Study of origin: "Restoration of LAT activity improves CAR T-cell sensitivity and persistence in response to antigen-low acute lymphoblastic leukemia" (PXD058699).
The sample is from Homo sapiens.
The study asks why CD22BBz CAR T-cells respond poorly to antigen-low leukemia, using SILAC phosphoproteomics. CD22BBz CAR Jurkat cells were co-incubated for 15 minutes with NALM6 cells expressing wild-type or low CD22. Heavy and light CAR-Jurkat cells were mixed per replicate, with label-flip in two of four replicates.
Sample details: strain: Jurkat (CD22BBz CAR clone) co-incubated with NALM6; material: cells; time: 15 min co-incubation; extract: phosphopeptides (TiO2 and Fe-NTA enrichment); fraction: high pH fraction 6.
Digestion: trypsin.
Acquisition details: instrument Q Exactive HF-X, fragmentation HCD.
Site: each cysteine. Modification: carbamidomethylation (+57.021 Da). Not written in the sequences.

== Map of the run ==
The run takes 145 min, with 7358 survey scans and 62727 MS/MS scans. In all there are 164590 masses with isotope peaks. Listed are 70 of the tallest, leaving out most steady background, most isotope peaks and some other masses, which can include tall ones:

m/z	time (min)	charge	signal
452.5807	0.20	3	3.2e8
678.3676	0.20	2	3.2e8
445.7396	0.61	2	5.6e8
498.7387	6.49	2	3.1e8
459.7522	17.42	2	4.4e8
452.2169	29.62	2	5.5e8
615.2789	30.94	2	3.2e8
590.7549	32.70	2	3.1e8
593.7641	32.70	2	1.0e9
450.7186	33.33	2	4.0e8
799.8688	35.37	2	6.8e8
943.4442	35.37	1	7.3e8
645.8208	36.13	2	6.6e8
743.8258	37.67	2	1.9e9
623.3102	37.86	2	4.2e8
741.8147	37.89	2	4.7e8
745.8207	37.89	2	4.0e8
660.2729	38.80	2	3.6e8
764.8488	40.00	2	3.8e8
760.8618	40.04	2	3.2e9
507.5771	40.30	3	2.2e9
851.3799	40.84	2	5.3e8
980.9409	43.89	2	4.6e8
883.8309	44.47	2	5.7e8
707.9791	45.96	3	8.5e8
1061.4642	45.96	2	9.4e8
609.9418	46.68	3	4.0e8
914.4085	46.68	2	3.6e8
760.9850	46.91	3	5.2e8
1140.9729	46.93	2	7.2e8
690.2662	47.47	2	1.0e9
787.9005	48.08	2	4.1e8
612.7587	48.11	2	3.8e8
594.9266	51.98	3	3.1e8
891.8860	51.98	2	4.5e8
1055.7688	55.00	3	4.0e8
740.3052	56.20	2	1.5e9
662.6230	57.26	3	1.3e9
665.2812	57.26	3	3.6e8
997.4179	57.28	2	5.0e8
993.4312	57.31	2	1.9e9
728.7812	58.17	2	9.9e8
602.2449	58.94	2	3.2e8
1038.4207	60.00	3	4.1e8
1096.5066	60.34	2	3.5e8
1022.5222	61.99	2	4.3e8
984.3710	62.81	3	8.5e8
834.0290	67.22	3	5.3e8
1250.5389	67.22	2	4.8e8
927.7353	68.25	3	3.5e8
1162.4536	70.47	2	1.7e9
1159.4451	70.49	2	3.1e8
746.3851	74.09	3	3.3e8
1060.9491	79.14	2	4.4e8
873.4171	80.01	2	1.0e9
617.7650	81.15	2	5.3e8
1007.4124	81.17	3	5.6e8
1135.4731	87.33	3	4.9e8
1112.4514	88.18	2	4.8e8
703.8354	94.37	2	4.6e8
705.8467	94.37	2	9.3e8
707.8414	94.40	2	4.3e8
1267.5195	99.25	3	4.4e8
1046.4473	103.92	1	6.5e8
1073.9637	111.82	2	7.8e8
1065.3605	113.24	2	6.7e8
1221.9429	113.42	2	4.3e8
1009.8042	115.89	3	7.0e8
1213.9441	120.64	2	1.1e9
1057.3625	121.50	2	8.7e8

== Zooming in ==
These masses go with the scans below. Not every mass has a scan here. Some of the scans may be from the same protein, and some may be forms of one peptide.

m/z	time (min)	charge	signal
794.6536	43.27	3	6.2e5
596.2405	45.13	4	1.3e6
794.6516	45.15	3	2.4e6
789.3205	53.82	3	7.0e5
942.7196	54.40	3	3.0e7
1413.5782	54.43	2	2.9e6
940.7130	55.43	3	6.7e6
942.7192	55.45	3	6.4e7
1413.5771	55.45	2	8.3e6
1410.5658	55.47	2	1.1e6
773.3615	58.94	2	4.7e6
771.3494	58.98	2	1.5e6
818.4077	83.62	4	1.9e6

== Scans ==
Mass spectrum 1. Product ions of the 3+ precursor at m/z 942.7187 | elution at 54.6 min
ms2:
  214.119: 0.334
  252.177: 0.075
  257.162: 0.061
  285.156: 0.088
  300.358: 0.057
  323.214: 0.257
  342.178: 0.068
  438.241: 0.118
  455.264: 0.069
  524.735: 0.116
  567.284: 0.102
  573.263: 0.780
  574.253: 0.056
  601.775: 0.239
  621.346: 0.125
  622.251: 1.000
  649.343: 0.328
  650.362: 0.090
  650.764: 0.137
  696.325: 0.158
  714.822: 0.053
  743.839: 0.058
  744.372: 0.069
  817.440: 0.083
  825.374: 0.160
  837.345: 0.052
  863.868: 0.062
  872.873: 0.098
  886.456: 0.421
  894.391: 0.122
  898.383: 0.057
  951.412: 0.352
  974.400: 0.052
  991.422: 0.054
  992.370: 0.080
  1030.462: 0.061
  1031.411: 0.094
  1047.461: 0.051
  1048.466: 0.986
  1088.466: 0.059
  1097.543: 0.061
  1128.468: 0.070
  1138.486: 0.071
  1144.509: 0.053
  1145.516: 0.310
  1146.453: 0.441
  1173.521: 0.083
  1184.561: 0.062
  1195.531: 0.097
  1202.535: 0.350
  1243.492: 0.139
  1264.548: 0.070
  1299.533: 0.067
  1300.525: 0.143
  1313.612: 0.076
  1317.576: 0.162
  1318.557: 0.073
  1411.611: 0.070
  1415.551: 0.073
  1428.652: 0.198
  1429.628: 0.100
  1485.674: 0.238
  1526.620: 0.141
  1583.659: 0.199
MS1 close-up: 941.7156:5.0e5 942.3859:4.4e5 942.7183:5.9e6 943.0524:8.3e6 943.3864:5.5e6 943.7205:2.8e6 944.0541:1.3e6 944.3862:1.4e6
Call: AAAAGLGHPAS[Phospho]PGGSEDGPPGS[Phospho]EEEDAAR[Label:13C(6)]
Est. probability: 0.99
Competing matches: n/a
Assignments:
m/z 252.177: y2+
m/z 323.214: y3+
m/z 438.241: y4+
m/z 567.284: y5+
m/z 696.325: y6+
m/z 825.374: y7+
m/z 992.370: y8+
m/z 1146.453: y10+
m/z 1243.492: y11+
m/z 622.251: y11++
m/z 1300.525: y12+
m/z 650.764: y12++
m/z 1415.551: y13+
m/z 214.119: b3+
m/z 285.156: b4+
m/z 342.178: b5+
m/z 455.264: b6+
m/z 649.343: b8+
m/z 817.440: b10+
m/z 1195.531: b14+
m/z 1411.611: b16+
m/z 1526.620: b17+
m/z 1583.659: b18+
m/z 894.391: y8-H3PO4+
m/z 951.412: y9-H3PO4+
m/z 1048.466: y10-H3PO4+
m/z 524.735: y10-H3PO4++
m/z 1145.516: y11-H3PO4+
m/z 573.263: y11-H3PO4++
m/z 1202.535: y12-H3PO4+
m/z 601.775: y12-H3PO4++
m/z 1317.576: y13-H3PO4+
m/z 872.873: y18-H3PO4++
m/z 886.456: b11-H3PO4+
m/z 1097.543: b14-H3PO4+
m/z 1264.548: b15-H2O+
m/z 1313.612: b16-H3PO4+
m/z 1428.652: b17-H3PO4+
m/z 714.822: b17-H3PO4++
m/z 1485.674: b18-H3PO4+
m/z 257.162: a4+
m/z 621.346: a8+

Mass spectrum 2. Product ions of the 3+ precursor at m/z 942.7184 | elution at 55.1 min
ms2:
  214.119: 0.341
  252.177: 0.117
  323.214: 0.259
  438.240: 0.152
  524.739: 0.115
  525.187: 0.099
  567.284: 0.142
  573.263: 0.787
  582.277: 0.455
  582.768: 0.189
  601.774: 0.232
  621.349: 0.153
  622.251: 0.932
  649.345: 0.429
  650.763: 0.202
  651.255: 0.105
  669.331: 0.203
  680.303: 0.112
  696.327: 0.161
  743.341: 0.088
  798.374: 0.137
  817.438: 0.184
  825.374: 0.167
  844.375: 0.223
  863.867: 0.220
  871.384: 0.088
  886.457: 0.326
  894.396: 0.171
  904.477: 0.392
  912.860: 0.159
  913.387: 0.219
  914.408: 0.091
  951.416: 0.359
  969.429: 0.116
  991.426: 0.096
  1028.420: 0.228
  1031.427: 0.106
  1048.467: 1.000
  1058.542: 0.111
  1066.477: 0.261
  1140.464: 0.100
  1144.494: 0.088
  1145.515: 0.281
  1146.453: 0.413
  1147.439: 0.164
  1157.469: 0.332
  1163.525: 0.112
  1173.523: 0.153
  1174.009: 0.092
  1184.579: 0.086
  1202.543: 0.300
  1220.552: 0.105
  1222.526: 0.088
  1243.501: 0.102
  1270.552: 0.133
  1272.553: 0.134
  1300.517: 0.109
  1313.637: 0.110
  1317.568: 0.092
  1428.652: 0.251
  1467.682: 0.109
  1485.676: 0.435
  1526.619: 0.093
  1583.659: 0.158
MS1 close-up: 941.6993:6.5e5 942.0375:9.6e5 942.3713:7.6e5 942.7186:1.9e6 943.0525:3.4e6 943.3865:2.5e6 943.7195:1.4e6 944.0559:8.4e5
The same precursor as scan 1 and at about the same time. A modification may sit on another residue here, which would move the fragments between the two sites. Shared peaks include that scan's y5+, y6+, y7+, y10+, y11+, y11++, y12+ and y12++.
Call: AAAAGLGHPASPGGS[Phospho]EDGPPGS[Phospho]EEEDAAR[Label:13C(6)]
Est. probability: 0.98
Competing matches: n/a
Assignments:
m/z 252.177: y2+
m/z 323.214: y3+
m/z 438.240: y4+
m/z 567.284: y5+
m/z 696.327: y6+
m/z 825.374: y7+
m/z 1146.453: y10+
m/z 1243.501: y11+
m/z 622.251: y11++
m/z 1300.517: y12+
m/z 650.763: y12++
m/z 214.119: b3+
m/z 649.345: b8+
m/z 817.438: b10+
m/z 904.477: b11+
m/z 1058.542: b13+
m/z 1526.619: b17+
m/z 1583.659: b18+
m/z 894.396: y8-H3PO4+
m/z 951.416: y9-H3PO4+
m/z 1048.467: y10-H3PO4+
m/z 524.739: y10-H3PO4++
m/z 1145.515: y11-H3PO4+
m/z 573.263: y11-H3PO4++
m/z 1202.543: y12-H3PO4+
m/z 601.774: y12-H3PO4++
m/z 1317.568: y13-H3PO4+
m/z 912.860: y18-H3PO4++
m/z 1222.526: y25-H3PO4++
m/z 886.457: b11-H2O+
m/z 1184.579: b15-H3PO4+
m/z 1313.637: b16-H3PO4+
m/z 1428.652: b17-H3PO4+
m/z 1485.676: b18-H3PO4+
m/z 743.341: b18-H3PO4++
m/z 621.349: a8+

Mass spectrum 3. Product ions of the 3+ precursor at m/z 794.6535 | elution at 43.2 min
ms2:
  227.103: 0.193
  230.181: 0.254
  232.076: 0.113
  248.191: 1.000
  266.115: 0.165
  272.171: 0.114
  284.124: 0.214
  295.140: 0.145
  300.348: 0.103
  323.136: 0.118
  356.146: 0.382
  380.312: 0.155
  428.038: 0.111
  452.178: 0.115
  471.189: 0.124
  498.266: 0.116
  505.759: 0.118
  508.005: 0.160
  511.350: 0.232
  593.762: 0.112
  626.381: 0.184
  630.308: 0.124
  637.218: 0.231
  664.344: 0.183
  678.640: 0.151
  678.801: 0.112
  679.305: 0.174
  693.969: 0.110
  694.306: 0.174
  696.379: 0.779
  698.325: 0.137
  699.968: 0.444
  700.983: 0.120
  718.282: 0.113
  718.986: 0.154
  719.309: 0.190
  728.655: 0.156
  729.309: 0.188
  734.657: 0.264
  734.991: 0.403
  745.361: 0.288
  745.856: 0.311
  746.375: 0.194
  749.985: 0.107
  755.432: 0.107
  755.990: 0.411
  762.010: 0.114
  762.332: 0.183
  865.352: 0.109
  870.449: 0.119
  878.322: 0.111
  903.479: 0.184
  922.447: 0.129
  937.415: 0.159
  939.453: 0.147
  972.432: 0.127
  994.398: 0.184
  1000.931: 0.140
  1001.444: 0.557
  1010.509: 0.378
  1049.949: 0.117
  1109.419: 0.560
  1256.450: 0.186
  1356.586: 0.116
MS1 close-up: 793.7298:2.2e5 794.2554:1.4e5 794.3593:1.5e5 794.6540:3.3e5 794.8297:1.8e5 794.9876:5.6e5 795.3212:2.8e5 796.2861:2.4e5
Call: EGPGEEHFEDM[Oxidation]AS[Phospho]DEDMK[Label:2H(4)]PK[Label:2H(4)]
Est. probability: 0.99
Competing matches: n/a
Assignments:
m/z 248.191: y2+
m/z 380.312: y3+
m/z 511.350: y4+
m/z 626.381: y5+
m/z 870.449: y7+
m/z 284.124: b3+
m/z 230.181: y2-H2O+
m/z 1010.509: y9-H3PO4+
m/z 505.759: y9-H3PO4++
m/z 1000.931: y17-H3PO4++
m/z 266.115: b3-H2O+
m/z 323.136: b4-H2O+
m/z 452.178: b5-H2O+
m/z 718.282: b7-H2O+
m/z 865.352: b8-H2O+
m/z 994.398: b9-H2O+
m/z 1109.419: b10-H2O+
m/z 1256.450: b11-H2O+

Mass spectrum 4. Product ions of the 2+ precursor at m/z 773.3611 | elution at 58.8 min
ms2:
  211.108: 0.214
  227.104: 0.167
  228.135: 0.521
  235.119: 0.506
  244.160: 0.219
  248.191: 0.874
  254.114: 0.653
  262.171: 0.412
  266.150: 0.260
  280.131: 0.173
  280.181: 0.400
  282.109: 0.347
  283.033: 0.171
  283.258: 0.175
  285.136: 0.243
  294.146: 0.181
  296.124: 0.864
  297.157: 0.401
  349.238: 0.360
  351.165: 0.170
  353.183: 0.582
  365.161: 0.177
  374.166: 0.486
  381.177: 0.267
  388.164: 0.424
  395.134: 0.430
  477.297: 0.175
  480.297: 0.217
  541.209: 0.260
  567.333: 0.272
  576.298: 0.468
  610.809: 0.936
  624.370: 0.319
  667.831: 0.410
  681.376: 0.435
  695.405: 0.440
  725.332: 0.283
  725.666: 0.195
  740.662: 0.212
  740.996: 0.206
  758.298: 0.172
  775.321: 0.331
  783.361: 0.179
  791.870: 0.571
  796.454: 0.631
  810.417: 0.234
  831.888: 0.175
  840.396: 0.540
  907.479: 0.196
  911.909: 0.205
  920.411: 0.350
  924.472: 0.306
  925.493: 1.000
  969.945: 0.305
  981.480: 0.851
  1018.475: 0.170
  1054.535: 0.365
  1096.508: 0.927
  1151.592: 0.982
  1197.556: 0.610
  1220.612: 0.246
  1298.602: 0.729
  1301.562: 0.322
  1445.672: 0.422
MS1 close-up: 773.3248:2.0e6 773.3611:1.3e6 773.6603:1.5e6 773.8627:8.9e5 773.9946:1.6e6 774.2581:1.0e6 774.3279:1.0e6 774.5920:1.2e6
Call: LNS[Phospho]PEETAFQTPK[Label:2H(4)]
Est. probability: 0.99
Competing matches: n/a
Assignments:
m/z 248.191: y2+
m/z 349.238: y3+
m/z 477.297: y4+
m/z 624.370: y5+
m/z 695.405: y6+
m/z 796.454: y7+
m/z 925.493: y8+
m/z 1054.535: y9+
m/z 1151.592: y10+
m/z 576.298: y10++
m/z 228.135: b2+
m/z 395.134: b3+
m/z 907.479: y8-H2O+
m/z 1220.612: y11-H3PO4+
m/z 1301.562: y11-NH3+
m/z 610.809: y11-H3PO4++
m/z 667.831: y12-H3PO4++
m/z 211.108: b2-NH3+
m/z 297.157: b3-H3PO4+

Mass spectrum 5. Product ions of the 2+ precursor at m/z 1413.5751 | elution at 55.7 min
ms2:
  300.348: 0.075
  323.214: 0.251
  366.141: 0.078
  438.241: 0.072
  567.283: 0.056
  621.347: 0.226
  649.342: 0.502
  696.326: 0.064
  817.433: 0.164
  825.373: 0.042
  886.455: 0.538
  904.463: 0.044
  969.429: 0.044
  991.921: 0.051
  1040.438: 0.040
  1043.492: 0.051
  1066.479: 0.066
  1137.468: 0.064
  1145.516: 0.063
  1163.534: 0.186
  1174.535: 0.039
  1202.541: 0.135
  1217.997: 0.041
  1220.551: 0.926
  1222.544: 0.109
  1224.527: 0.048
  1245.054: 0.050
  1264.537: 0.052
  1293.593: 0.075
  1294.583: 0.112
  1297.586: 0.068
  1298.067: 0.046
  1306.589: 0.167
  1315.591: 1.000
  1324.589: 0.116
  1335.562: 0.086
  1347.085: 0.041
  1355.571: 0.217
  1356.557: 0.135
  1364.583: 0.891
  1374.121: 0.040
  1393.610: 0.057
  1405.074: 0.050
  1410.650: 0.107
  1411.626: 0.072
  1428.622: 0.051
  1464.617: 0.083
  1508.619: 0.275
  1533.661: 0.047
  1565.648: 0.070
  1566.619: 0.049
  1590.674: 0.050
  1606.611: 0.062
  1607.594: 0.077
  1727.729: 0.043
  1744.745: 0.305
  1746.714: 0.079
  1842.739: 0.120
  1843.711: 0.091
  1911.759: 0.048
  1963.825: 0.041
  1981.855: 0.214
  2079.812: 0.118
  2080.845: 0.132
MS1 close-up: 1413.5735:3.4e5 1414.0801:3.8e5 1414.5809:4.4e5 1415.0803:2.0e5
The same neutral mass as scan 1, in a different charge state. A modification may sit on another residue here, which would move the fragments between the two sites. Recurring here: scan 1's b8+, b10+, y3+, y4+, y5+, y6+ and y7+.
Call: AAAAGLGHPAS[Phospho]PGGS[Phospho]EDGPPGSEEEDAAR[Label:13C(6)]
Est. probability: 0.99
Competing matches: n/a
Assignments:
m/z 323.214: y3+
m/z 438.241: y4+
m/z 567.283: y5+
m/z 696.326: y6+
m/z 825.373: y7+
m/z 969.429: y9+
m/z 1066.479: y10+
m/z 1163.534: y11+
m/z 1220.551: y12+
m/z 1335.562: y13+
m/z 1464.617: y14+
m/z 1842.739: y18+
m/z 649.342: b8+
m/z 817.433: b10+
m/z 1606.611: b17+
m/z 1145.516: y11-H2O+
m/z 1202.541: y12-H2O+
m/z 1533.661: y15-H3PO4+
m/z 1590.674: y16-H3PO4+
m/z 1744.745: y18-H3PO4+
m/z 1911.759: y19-H3PO4+
m/z 2079.812: y21-H3PO4+
m/z 1137.468: y23-H3PO4++
m/z 886.455: b11-H3PO4+
m/z 1264.537: b15-H3PO4+
m/z 1393.610: b16-H3PO4+
m/z 1508.619: b17-H3PO4+
m/z 1565.648: b18-H3PO4+
m/z 621.347: a8+
m/z 1364.583: p-H3PO4++
m/z 1405.074: p-NH3++

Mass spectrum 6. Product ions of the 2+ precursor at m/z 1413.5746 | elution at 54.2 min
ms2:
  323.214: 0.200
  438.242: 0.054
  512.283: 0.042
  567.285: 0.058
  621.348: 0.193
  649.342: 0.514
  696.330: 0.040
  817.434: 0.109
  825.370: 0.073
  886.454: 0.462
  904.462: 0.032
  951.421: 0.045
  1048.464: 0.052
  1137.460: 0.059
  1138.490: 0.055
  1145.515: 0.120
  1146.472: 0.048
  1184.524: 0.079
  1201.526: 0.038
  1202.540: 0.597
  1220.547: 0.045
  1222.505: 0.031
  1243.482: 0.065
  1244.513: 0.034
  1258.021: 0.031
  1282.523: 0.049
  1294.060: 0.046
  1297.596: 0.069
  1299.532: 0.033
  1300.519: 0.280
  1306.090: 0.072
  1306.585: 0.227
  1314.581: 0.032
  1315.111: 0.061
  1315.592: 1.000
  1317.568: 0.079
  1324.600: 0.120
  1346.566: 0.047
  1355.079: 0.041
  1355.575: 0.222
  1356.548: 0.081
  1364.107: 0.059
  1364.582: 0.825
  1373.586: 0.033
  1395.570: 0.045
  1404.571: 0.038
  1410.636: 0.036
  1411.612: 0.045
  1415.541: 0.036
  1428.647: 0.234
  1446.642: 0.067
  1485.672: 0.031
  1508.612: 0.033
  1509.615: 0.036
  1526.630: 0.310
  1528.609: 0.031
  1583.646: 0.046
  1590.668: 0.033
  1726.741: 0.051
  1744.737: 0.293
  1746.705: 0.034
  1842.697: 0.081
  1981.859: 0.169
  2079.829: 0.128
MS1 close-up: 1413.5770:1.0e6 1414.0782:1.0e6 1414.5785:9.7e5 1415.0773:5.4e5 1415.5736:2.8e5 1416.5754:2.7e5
The same neutral mass as scan 1, in a different charge state and at about the same time. Shared peaks include scan 1's y3+, y4+, y5+, y6+, y7+, y11+, y12+ and y13+.
Call: AAAAGLGHPAS[Phospho]PGGSEDGPPGS[Phospho]EEEDAAR[Label:13C(6)]
Est. probability: 0.99
Competing matches: n/a
Assignments:
m/z 323.214: y3+
m/z 438.242: y4+
m/z 567.285: y5+
m/z 696.330: y6+
m/z 825.370: y7+
m/z 1243.482: y11+
m/z 1300.519: y12+
m/z 1415.541: y13+
m/z 1842.697: y18+
m/z 512.283: b7+
m/z 649.342: b8+
m/z 817.434: b10+
m/z 1411.612: b16+
m/z 1526.630: b17+
m/z 1583.646: b18+
m/z 951.421: y9-H3PO4+
m/z 1048.464: y10-H3PO4+
m/z 1145.515: y11-H3PO4+
m/z 1202.540: y12-H3PO4+
m/z 1317.568: y13-H3PO4+
m/z 1590.668: y16-H3PO4+
m/z 1744.737: y18-H3PO4+
m/z 2079.829: y21-H3PO4+
m/z 1137.460: y23-H3PO4++
m/z 1222.505: y25-H3PO4++
m/z 1258.021: y26-H3PO4++
m/z 886.454: b11-H3PO4+
m/z 1428.647: b17-H3PO4+
m/z 1508.612: b17-H2O+
m/z 1485.672: b18-H3PO4+
m/z 621.348: a8+
m/z 1364.582: p-H3PO4++
m/z 1404.571: p-H2O++
m/z 1509.615: b17-H2O+ 13C

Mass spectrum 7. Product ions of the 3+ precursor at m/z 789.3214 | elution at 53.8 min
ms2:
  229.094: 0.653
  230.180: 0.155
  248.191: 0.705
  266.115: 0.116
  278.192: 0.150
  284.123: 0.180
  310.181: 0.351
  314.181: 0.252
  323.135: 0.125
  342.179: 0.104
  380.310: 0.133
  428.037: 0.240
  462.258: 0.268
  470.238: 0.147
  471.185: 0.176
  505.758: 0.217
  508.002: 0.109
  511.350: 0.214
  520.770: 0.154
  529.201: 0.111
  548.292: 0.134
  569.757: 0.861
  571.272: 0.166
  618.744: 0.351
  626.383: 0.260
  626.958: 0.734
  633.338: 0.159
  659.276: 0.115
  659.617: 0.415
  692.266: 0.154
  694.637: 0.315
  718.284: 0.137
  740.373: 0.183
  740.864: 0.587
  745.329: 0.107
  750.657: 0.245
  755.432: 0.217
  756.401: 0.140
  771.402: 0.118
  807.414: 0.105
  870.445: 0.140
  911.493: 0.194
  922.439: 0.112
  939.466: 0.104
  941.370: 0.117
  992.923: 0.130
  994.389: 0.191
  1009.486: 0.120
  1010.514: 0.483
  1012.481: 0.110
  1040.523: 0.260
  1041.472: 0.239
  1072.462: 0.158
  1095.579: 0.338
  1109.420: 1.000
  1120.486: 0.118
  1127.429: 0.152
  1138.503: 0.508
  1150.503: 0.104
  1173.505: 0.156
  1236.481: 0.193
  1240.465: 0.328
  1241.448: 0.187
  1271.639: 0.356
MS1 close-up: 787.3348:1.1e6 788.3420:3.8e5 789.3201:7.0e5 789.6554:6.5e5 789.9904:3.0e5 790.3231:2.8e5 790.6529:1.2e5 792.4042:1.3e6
Against scan 3, this peptide measures about 16.00 Da lighter. Recurring here: scan 3's b3+, y2+, y3+, y4+, y5+ and y7+.
Call: EGPGEEHFEDMAS[Phospho]DEDMK[Label:2H(4)]PK[Label:2H(4)]
Est. probability: 0.99
Competing matches: n/a
Assignments:
m/z 248.191: y2+
m/z 380.310: y3+
m/z 511.350: y4+
m/z 626.383: y5+
m/z 870.445: y7+
m/z 284.123: b3+
m/z 1127.429: b10+
m/z 230.180: y2-H2O+
m/z 939.466: y8-H3PO4+
m/z 470.238: y8-H3PO4++
m/z 1010.514: y9-H3PO4+
m/z 505.758: y9-H3PO4++
m/z 571.272: y10-H3PO4++
m/z 992.923: y17-H3PO4++
m/z 266.115: b3-H2O+
m/z 323.135: b4-H2O+
m/z 718.284: b7-H2O+
m/z 994.389: b9-H2O+
m/z 1109.420: b10-H2O+
m/z 1240.465: b11-H2O+
m/z 529.201: int HFED

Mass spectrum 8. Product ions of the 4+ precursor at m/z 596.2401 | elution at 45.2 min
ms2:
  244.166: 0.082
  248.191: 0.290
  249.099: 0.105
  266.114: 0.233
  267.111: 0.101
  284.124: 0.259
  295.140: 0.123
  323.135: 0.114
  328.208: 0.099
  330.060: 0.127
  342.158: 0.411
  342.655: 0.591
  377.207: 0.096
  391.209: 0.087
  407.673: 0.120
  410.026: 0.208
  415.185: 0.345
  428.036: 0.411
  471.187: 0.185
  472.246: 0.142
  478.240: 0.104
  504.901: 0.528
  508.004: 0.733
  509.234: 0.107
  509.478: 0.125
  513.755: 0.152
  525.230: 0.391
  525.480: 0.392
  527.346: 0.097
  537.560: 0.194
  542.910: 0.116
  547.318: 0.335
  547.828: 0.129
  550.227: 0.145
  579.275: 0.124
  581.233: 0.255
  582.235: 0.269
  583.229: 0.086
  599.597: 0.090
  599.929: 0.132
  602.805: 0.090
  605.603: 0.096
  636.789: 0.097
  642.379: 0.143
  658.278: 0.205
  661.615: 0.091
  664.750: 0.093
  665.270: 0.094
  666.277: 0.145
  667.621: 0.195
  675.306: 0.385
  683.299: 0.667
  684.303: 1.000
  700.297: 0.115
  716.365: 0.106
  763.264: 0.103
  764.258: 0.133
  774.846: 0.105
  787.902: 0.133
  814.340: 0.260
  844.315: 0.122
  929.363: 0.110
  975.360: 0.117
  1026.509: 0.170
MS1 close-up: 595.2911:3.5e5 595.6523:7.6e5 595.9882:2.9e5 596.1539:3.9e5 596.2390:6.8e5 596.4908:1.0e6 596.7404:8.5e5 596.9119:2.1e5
Compared with scan 7, the neutral mass is about 15.99 Da heavier. The peaks in common include scan 7's b3+ and y2+. Moved by the same mass: that scan's y4+ to 527.346, y5+ to 642.379.
Call: EGPGEEHFEDMAS[Phospho]DEDM[Oxidation]K[Label:2H(4)]PK[Label:2H(4)]
Est. probability: 0.90
Competing matches: n/a
Assignments:
m/z 248.191: y2+
m/z 527.346: y4+
m/z 642.379: y5+
m/z 284.124: b3+
m/z 377.207: y6-H2O++
m/z 478.240: y8-H3PO4++
m/z 1026.509: y9-H3PO4+
m/z 513.755: y9-H3PO4++
m/z 579.275: y10-H3PO4++
m/z 636.789: y11-H3PO4++
m/z 774.846: y13-H3PO4++
m/z 266.114: b3-H2O+
m/z 323.135: b4-H2O+

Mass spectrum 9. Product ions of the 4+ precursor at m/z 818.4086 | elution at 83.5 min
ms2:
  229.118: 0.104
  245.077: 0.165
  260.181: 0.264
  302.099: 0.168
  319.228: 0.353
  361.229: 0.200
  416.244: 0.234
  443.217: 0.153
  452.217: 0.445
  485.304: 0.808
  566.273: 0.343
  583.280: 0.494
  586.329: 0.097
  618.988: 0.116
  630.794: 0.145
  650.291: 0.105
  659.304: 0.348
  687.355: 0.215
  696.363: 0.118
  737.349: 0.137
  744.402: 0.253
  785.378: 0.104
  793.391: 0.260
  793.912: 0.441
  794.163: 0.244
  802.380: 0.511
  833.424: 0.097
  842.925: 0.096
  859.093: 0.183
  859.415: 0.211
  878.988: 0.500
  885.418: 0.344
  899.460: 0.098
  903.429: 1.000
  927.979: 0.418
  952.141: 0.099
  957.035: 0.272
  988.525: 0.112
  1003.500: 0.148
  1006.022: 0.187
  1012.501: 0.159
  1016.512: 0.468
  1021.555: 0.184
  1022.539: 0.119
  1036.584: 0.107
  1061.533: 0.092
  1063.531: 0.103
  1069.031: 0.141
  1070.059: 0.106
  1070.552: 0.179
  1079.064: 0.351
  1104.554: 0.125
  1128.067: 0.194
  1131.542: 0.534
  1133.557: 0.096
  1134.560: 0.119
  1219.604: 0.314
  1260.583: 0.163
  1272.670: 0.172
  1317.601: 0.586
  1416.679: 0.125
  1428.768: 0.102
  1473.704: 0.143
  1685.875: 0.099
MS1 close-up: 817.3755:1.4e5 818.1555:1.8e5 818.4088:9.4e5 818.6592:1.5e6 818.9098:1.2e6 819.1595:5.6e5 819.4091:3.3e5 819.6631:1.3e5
Call: R[Label:13C(6)]PTPNDDTLDEGVGLVHSNIATEHIPS[Phospho]PAK[Label:2H(4)]
Est. probability: 0.99
Competing matches: n/a
Assignments:
m/z 319.228: y3+
m/z 583.280: y5+
m/z 696.363: y6+
m/z 833.424: y7+
m/z 1134.560: y10+
m/z 793.391: y14++
m/z 842.925: y15++
m/z 899.460: y16++
m/z 927.979: y17++
m/z 618.988: y17+++
m/z 1006.022: y19++
m/z 1070.552: y20++
m/z 1128.067: y21++
m/z 260.181: b2+
m/z 361.229: b3+
m/z 687.355: b6+
m/z 802.380: b7+
m/z 903.429: b8+
m/z 452.217: b8++
m/z 1016.512: b9+
m/z 1131.542: b10+
m/z 566.273: b10++
m/z 1260.583: b11+
m/z 630.794: b11++
m/z 1317.601: b12+
m/z 659.304: b12++
m/z 1416.679: b13+
m/z 1473.704: b14+
m/z 737.349: b14++
m/z 1012.501: b19++
m/z 1069.031: b20++
m/z 1104.554: b21++
m/z 1219.604: b23++
m/z 859.093: b24+++
m/z 485.304: y5-H3PO4+
m/z 1036.584: y10-H3PO4+
m/z 744.402: y14-H3PO4++
m/z 878.988: y17-H3PO4++
m/z 957.035: y19-H3PO4++
m/z 1021.555: y20-H3PO4++
m/z 1061.533: y20-H2O++
m/z 1079.064: y21-H3PO4++
m/z 885.418: b8-H2O+
m/z 443.217: b8-H2O++
m/z 650.291: b12-H2O++
m/z 785.378: b15-NH3++
m/z 1003.500: b19-H2O++
m/z 988.525: a9+
m/z 793.912: p-H3PO4++++
m/z 229.118: int LD
m/z 245.077: int DE
m/z 302.099: int DEG
m/z 794.163: p-H3PO4++++ 13C

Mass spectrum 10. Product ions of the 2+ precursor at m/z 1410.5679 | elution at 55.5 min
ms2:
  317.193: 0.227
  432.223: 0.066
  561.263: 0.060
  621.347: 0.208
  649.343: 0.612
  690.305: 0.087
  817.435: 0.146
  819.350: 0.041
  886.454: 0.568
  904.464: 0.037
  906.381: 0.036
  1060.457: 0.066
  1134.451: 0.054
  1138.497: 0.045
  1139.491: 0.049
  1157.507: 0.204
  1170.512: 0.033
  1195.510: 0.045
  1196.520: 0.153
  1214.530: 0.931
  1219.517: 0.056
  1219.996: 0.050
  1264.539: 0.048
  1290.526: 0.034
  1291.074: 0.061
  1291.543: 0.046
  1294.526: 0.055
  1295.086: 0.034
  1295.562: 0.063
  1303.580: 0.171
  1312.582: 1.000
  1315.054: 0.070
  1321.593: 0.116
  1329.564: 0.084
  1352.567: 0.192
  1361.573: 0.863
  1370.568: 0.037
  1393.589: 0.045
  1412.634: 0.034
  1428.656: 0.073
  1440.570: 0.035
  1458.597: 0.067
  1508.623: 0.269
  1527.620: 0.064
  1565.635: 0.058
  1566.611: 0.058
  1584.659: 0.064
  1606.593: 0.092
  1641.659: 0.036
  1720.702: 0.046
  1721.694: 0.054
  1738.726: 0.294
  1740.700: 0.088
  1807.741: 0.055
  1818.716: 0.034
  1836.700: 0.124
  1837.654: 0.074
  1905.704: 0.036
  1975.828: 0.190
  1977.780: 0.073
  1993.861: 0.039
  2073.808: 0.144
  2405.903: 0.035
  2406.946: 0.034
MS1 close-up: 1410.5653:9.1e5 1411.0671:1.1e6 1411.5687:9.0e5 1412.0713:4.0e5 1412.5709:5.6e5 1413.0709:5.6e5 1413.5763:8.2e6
Compared with scan 2, the neutral mass is about 6.01 Da lighter. Recurring here: that scan's b8+ and b10+. Shifted by that mass: scan 2's y3+ to 317.193, y4+ to 432.223, y5+ to 561.263, y6+ to 690.305, y7+ to 819.350.
Call: AAAAGLGHPAS[Phospho]PGGS[Phospho]EDGPPGSEEEDAAR
Est. probability: 0.99
Competing matches: n/a
Assignments:
m/z 317.193: y3+
m/z 432.223: y4+
m/z 561.263: y5+
m/z 690.305: y6+
m/z 819.350: y7+
m/z 906.381: y8+
m/z 1060.457: y10+
m/z 1157.507: y11+
m/z 1214.530: y12+
m/z 1329.564: y13+
m/z 1458.597: y14+
m/z 1836.700: y18+
m/z 649.343: b8+
m/z 817.435: b10+
m/z 1138.497: b13+
m/z 1606.593: b17+
m/z 1139.491: y11-H2O+
m/z 1196.520: y12-H2O+
m/z 1527.620: y15-H3PO4+
m/z 1584.659: y16-H3PO4+
m/z 1641.659: y17-H3PO4+
m/z 1738.726: y18-H3PO4+
m/z 1905.704: y19-H3PO4+
m/z 2073.808: y21-H3PO4+
m/z 1134.451: y23-H3PO4++
m/z 1290.526: y27-H3PO4++
m/z 886.454: b11-H3PO4+
m/z 1264.539: b15-H3PO4+
m/z 1393.589: b16-H3PO4+
m/z 1508.623: b17-H3PO4+
m/z 1565.635: b18-H3PO4+
m/z 621.347: a8+
m/z 1361.573: p-H3PO4++

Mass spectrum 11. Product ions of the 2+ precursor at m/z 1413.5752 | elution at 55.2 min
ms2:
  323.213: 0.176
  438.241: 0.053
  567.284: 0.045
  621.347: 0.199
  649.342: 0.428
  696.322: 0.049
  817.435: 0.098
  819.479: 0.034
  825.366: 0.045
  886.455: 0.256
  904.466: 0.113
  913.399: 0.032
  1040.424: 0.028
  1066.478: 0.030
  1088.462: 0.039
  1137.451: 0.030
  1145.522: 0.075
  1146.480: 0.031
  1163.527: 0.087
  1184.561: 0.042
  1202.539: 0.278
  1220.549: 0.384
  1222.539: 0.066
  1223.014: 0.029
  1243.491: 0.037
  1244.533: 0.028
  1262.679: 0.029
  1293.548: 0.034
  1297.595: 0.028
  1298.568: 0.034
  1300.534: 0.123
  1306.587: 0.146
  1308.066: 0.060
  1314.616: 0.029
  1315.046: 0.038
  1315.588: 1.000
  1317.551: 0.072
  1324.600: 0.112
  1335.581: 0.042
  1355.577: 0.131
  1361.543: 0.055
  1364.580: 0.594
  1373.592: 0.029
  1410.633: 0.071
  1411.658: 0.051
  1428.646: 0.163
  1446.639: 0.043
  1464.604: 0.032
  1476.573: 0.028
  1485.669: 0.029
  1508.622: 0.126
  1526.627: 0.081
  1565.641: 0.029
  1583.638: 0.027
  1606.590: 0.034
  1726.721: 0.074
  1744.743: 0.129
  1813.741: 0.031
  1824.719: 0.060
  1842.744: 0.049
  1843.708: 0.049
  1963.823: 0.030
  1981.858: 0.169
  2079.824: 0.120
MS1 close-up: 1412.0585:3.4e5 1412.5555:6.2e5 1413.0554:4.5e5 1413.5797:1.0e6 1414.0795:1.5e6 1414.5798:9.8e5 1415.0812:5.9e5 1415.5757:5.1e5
Same precursor as scan 5 and at about the same time. A modification may sit on another residue here, which would move the fragments between the two sites. Recurring here: that scan's b8+, b10+, y3+, y4+, y5+, y6+, y7+ and y18+.
Call: AAAAGLGHPAS[Phospho]PGGSEDGPPGS[Phospho]EEEDAAR[Label:13C(6)]
Est. probability: 0.50
Competing matches: AAAAGLGHPASPGGS[Phospho]EDGPPGS[Phospho]EEEDAAR[Label:13C(6)] 0.30; AAAAGLGHPAS[Phospho]PGGS[Phospho]EDGPPGSEEEDAAR[Label:13C(6)] 0.20
Localization is not certain.
Assignments for the leading candidate:
m/z 323.213: y3+
m/z 438.241: y4+
m/z 567.284: y5+
m/z 696.322: y6+
m/z 825.366: y7+
m/z 1243.491: y11+
m/z 1300.534: y12+
m/z 1842.744: y18+
m/z 649.342: b8+
m/z 817.435: b10+
m/z 1526.627: b17+
m/z 1583.638: b18+
m/z 1145.522: y11-H3PO4+
m/z 1202.539: y12-H3PO4+
m/z 1317.551: y13-H3PO4+
m/z 1744.743: y18-H3PO4+
m/z 1824.719: y18-H2O+
m/z 2079.824: y21-H3PO4+
m/z 1040.424: y21-H3PO4++
m/z 1137.451: y23-H3PO4++
m/z 1293.548: y27-H3PO4++
m/z 886.455: b11-H3PO4+
m/z 1184.561: b15-H3PO4+
m/z 1428.646: b17-H3PO4+
m/z 1508.622: b17-H2O+
m/z 1485.669: b18-H3PO4+
m/z 1565.641: b18-H2O+
m/z 621.347: a8+
m/z 1364.580: p-H3PO4++

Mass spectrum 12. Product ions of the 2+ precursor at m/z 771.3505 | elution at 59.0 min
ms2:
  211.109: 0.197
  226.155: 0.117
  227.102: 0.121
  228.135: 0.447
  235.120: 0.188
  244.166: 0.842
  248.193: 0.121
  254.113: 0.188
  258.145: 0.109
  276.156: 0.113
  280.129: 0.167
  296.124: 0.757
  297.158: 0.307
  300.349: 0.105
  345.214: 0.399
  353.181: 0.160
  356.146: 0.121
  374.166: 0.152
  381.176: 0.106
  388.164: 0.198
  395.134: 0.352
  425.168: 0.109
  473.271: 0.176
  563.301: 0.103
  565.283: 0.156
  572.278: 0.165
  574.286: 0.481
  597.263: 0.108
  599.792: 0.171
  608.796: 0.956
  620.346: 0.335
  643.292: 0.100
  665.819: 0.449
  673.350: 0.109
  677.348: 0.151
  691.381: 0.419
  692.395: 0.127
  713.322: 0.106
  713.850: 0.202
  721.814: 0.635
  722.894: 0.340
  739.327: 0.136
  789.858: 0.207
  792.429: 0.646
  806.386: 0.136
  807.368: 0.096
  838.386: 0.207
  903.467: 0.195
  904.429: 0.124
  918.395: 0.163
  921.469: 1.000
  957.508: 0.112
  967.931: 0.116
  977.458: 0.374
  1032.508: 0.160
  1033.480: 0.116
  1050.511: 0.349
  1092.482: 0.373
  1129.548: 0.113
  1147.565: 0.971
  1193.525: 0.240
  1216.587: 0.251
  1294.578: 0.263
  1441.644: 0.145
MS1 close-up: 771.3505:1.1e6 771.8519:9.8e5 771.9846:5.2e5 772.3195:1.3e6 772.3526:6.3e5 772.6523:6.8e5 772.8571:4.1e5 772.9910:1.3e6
Against scan 4, the neutral mass is about 4.02 Da lighter. Shared peaks include that scan's b2+ and b3+. Shifted by that mass: scan 4's y2+ to 244.166, y3+ to 345.214, y4+ to 473.271, y5+ to 620.346, y6+ to 691.381.
Call: LNS[Phospho]PEETAFQTPK
Est. probability: 0.99
Competing matches: n/a
Assignments:
m/z 244.166: y2+
m/z 345.214: y3+
m/z 473.271: y4+
m/z 620.346: y5+
m/z 691.381: y6+
m/z 792.429: y7+
m/z 921.469: y8+
m/z 1050.511: y9+
m/z 1147.565: y10+
m/z 574.286: y10++
m/z 228.135: b2+
m/z 395.134: b3+
m/z 226.155: y2-H2O+
m/z 903.467: y8-H2O+
m/z 1032.508: y9-H2O+
m/z 1033.480: y9-NH3+
m/z 1129.548: y10-H2O+
m/z 565.283: y10-H2O++
m/z 1216.587: y11-H3PO4+
m/z 608.796: y11-H3PO4++
m/z 665.819: y12-H3PO4++
m/z 211.109: b2-NH3+
m/z 297.158: b3-H3PO4+
m/z 227.102: int PE
m/z 356.146: int PEE

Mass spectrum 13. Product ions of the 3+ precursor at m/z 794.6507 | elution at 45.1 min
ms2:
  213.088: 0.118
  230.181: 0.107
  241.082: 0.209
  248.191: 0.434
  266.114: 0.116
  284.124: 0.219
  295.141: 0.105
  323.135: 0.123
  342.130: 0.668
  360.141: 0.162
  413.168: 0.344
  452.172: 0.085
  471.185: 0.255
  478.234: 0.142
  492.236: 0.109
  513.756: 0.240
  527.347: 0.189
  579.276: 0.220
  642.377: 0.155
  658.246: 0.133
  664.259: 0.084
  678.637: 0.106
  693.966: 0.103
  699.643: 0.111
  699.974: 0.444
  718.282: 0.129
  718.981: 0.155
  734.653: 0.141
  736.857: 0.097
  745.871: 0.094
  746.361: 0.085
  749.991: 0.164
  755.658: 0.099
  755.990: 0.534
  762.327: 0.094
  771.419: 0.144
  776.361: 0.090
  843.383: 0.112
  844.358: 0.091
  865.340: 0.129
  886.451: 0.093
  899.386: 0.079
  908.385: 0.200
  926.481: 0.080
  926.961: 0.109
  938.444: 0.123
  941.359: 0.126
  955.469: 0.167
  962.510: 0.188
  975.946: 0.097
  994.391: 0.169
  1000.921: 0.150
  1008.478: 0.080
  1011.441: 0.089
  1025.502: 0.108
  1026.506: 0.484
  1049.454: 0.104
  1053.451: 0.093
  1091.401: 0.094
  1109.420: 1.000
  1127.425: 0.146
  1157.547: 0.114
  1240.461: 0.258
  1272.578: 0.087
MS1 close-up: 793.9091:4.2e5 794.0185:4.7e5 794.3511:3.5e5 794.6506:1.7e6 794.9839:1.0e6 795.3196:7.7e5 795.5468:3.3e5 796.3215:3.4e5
The same neutral mass as scan 8, in a different charge state and at about the same time. Shared peaks include scan 8's b3+, y2+, y4+ and y5+.
Call: EGPGEEHFEDMAS[Phospho]DEDM[Oxidation]K[Label:2H(4)]PK[Label:2H(4)]
Est. probability: 0.99
Competing matches: n/a
Assignments:
m/z 248.191: y2+
m/z 527.347: y4+
m/z 642.377: y5+
m/z 771.419: y6+
m/z 886.451: y7+
m/z 1053.451: y8+
m/z 284.124: b3+
m/z 1127.425: b10+
m/z 230.181: y2-H2O+
m/z 955.469: y8-H3PO4+
m/z 478.234: y8-H3PO4++
m/z 1026.506: y9-H3PO4+
m/z 513.756: y9-H3PO4++
m/z 1157.547: y10-H3PO4+
m/z 579.276: y10-H3PO4++
m/z 1272.578: y11-H3PO4+
m/z 843.383: y14-H3PO4++
m/z 1000.921: y17-H3PO4++
m/z 1049.454: y18-H3PO4++
m/z 266.114: b3-H2O+
m/z 323.135: b4-H2O+
m/z 452.172: b5-H2O+
m/z 718.282: b7-H2O+
m/z 865.340: b8-H2O+
m/z 994.391: b9-H2O+
m/z 1109.420: b10-H2O+
m/z 1240.461: b11-H2O+
m/z 413.168: int PGEE

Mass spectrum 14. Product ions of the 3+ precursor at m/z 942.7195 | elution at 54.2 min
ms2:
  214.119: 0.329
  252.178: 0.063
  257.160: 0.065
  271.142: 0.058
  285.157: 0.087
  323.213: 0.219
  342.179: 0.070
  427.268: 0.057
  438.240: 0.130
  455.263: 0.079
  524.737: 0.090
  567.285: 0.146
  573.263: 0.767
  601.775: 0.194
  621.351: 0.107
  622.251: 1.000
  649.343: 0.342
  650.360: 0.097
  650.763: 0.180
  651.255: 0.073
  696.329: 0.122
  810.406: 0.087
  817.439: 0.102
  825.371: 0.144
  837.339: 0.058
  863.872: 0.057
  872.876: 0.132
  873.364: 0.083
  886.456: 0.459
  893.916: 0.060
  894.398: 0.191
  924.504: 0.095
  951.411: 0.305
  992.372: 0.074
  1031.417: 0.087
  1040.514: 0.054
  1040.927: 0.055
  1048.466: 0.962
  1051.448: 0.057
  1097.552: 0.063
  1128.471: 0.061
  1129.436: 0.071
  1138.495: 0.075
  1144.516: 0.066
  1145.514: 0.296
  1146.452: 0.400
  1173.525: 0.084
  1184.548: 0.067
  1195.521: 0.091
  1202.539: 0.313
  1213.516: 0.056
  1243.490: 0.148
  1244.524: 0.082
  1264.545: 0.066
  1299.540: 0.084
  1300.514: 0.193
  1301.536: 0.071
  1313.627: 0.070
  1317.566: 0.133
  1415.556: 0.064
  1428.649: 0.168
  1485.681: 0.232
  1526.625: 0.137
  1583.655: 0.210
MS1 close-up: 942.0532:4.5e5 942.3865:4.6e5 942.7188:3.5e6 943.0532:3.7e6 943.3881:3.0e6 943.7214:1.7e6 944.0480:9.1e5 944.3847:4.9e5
The same neutral mass as scan 5, at another charge, but 2 min earlier. A modification may sit on another residue here, which would move the fragments between the two sites. The peaks in common include that scan's b8+, b10+, y3+, y4+, y5+, y6+ and y7+.
Call: AAAAGLGHPAS[Phospho]PGGSEDGPPGS[Phospho]EEEDAAR[Label:13C(6)]
Est. probability: 0.99
Competing matches: n/a
Assignments:
m/z 252.178: y2+
m/z 323.213: y3+
m/z 438.240: y4+
m/z 567.285: y5+
m/z 696.329: y6+
m/z 825.371: y7+
m/z 992.372: y8+
m/z 1146.452: y10+
m/z 1243.490: y11+
m/z 622.251: y11++
m/z 1300.514: y12+
m/z 650.763: y12++
m/z 1415.556: y13+
m/z 214.119: b3+
m/z 285.157: b4+
m/z 342.179: b5+
m/z 455.263: b6+
m/z 649.343: b8+
m/z 817.439: b10+
m/z 1138.495: b13+
m/z 1195.521: b14+
m/z 1526.625: b17+
m/z 1583.655: b18+
m/z 894.398: y8-H3PO4+
m/z 951.411: y9-H3PO4+
m/z 1048.466: y10-H3PO4+
m/z 1129.436: y10-NH3+
m/z 524.737: y10-H3PO4++
m/z 1145.514: y11-H3PO4+
m/z 573.263: y11-H3PO4++
m/z 1202.539: y12-H3PO4+
m/z 601.775: y12-H3PO4++
m/z 1317.566: y13-H3PO4+
m/z 872.876: y18-H3PO4++
m/z 886.456: b11-H3PO4+
m/z 1040.514: b13-H3PO4+
m/z 1097.552: b14-H3PO4+
m/z 1264.545: b15-H2O+
m/z 1313.627: b16-H3PO4+
m/z 1428.649: b17-H3PO4+
m/z 1485.681: b18-H3PO4+
m/z 257.160: a4+
m/z 427.268: a6+
m/z 621.351: a8+
m/z 271.142: int AAAG

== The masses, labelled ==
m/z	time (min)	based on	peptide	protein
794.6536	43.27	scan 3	EGPGEEHFEDM[Oxidation]AS[Phospho]DEDMK[Label:2H(4)]PK[Label:2H(4)]	ARID3A
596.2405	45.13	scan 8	EGPGEEHFEDMAS[Phospho]DEDM[Oxidation]K[Label:2H(4)]PK[Label:2H(4)]	ARID3A
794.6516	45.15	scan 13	EGPGEEHFEDMAS[Phospho]DEDM[Oxidation]K[Label:2H(4)]PK[Label:2H(4)]	ARID3A
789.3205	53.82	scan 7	EGPGEEHFEDMAS[Phospho]DEDMK[Label:2H(4)]PK[Label:2H(4)]	ARID3A
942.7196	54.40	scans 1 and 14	AAAAGLGHPAS[Phospho]PGGSEDGPPGS[Phospho]EEEDAAR[Label:13C(6)]	ARID3A
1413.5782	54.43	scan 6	AAAAGLGHPAS[Phospho]PGGSEDGPPGS[Phospho]EEEDAAR[Label:13C(6)]	ARID3A
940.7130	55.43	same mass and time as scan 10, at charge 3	AAAAGLGHPAS[Phospho]PGGS[Phospho]EDGPPGSEEEDAAR	ARID3A
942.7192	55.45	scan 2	AAAAGLGHPASPGGS[Phospho]EDGPPGS[Phospho]EEEDAAR[Label:13C(6)]	ARID3A
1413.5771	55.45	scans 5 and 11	AAAAGLGHPAS[Phospho]PGGS[Phospho]EDGPPGSEEEDAAR[Label:13C(6)]	ARID3A
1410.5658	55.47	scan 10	AAAAGLGHPAS[Phospho]PGGS[Phospho]EDGPPGSEEEDAAR	ARID3A
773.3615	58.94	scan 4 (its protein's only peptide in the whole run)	LNS[Phospho]PEETAFQTPK[Label:2H(4)]	NDC1 (rests on one peptide)
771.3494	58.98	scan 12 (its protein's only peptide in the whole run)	LNS[Phospho]PEETAFQTPK	NDC1 (rests on one peptide)
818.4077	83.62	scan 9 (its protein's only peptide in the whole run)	R[Label:13C(6)]PTPNDDTLDEGVGLVHSNIATEHIPS[Phospho]PAK[Label:2H(4)]	HMGCS1 (rests on one peptide)

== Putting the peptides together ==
- Scans 1, 2, 3, 5, 6, 7, 8, 10, 11, 13 and 14: 2 peptides of AT-rich interactive domain-containing protein 3A (ARID3A, Q99856). These scans cover residues 67-95 and 107-126 of its 593 residues.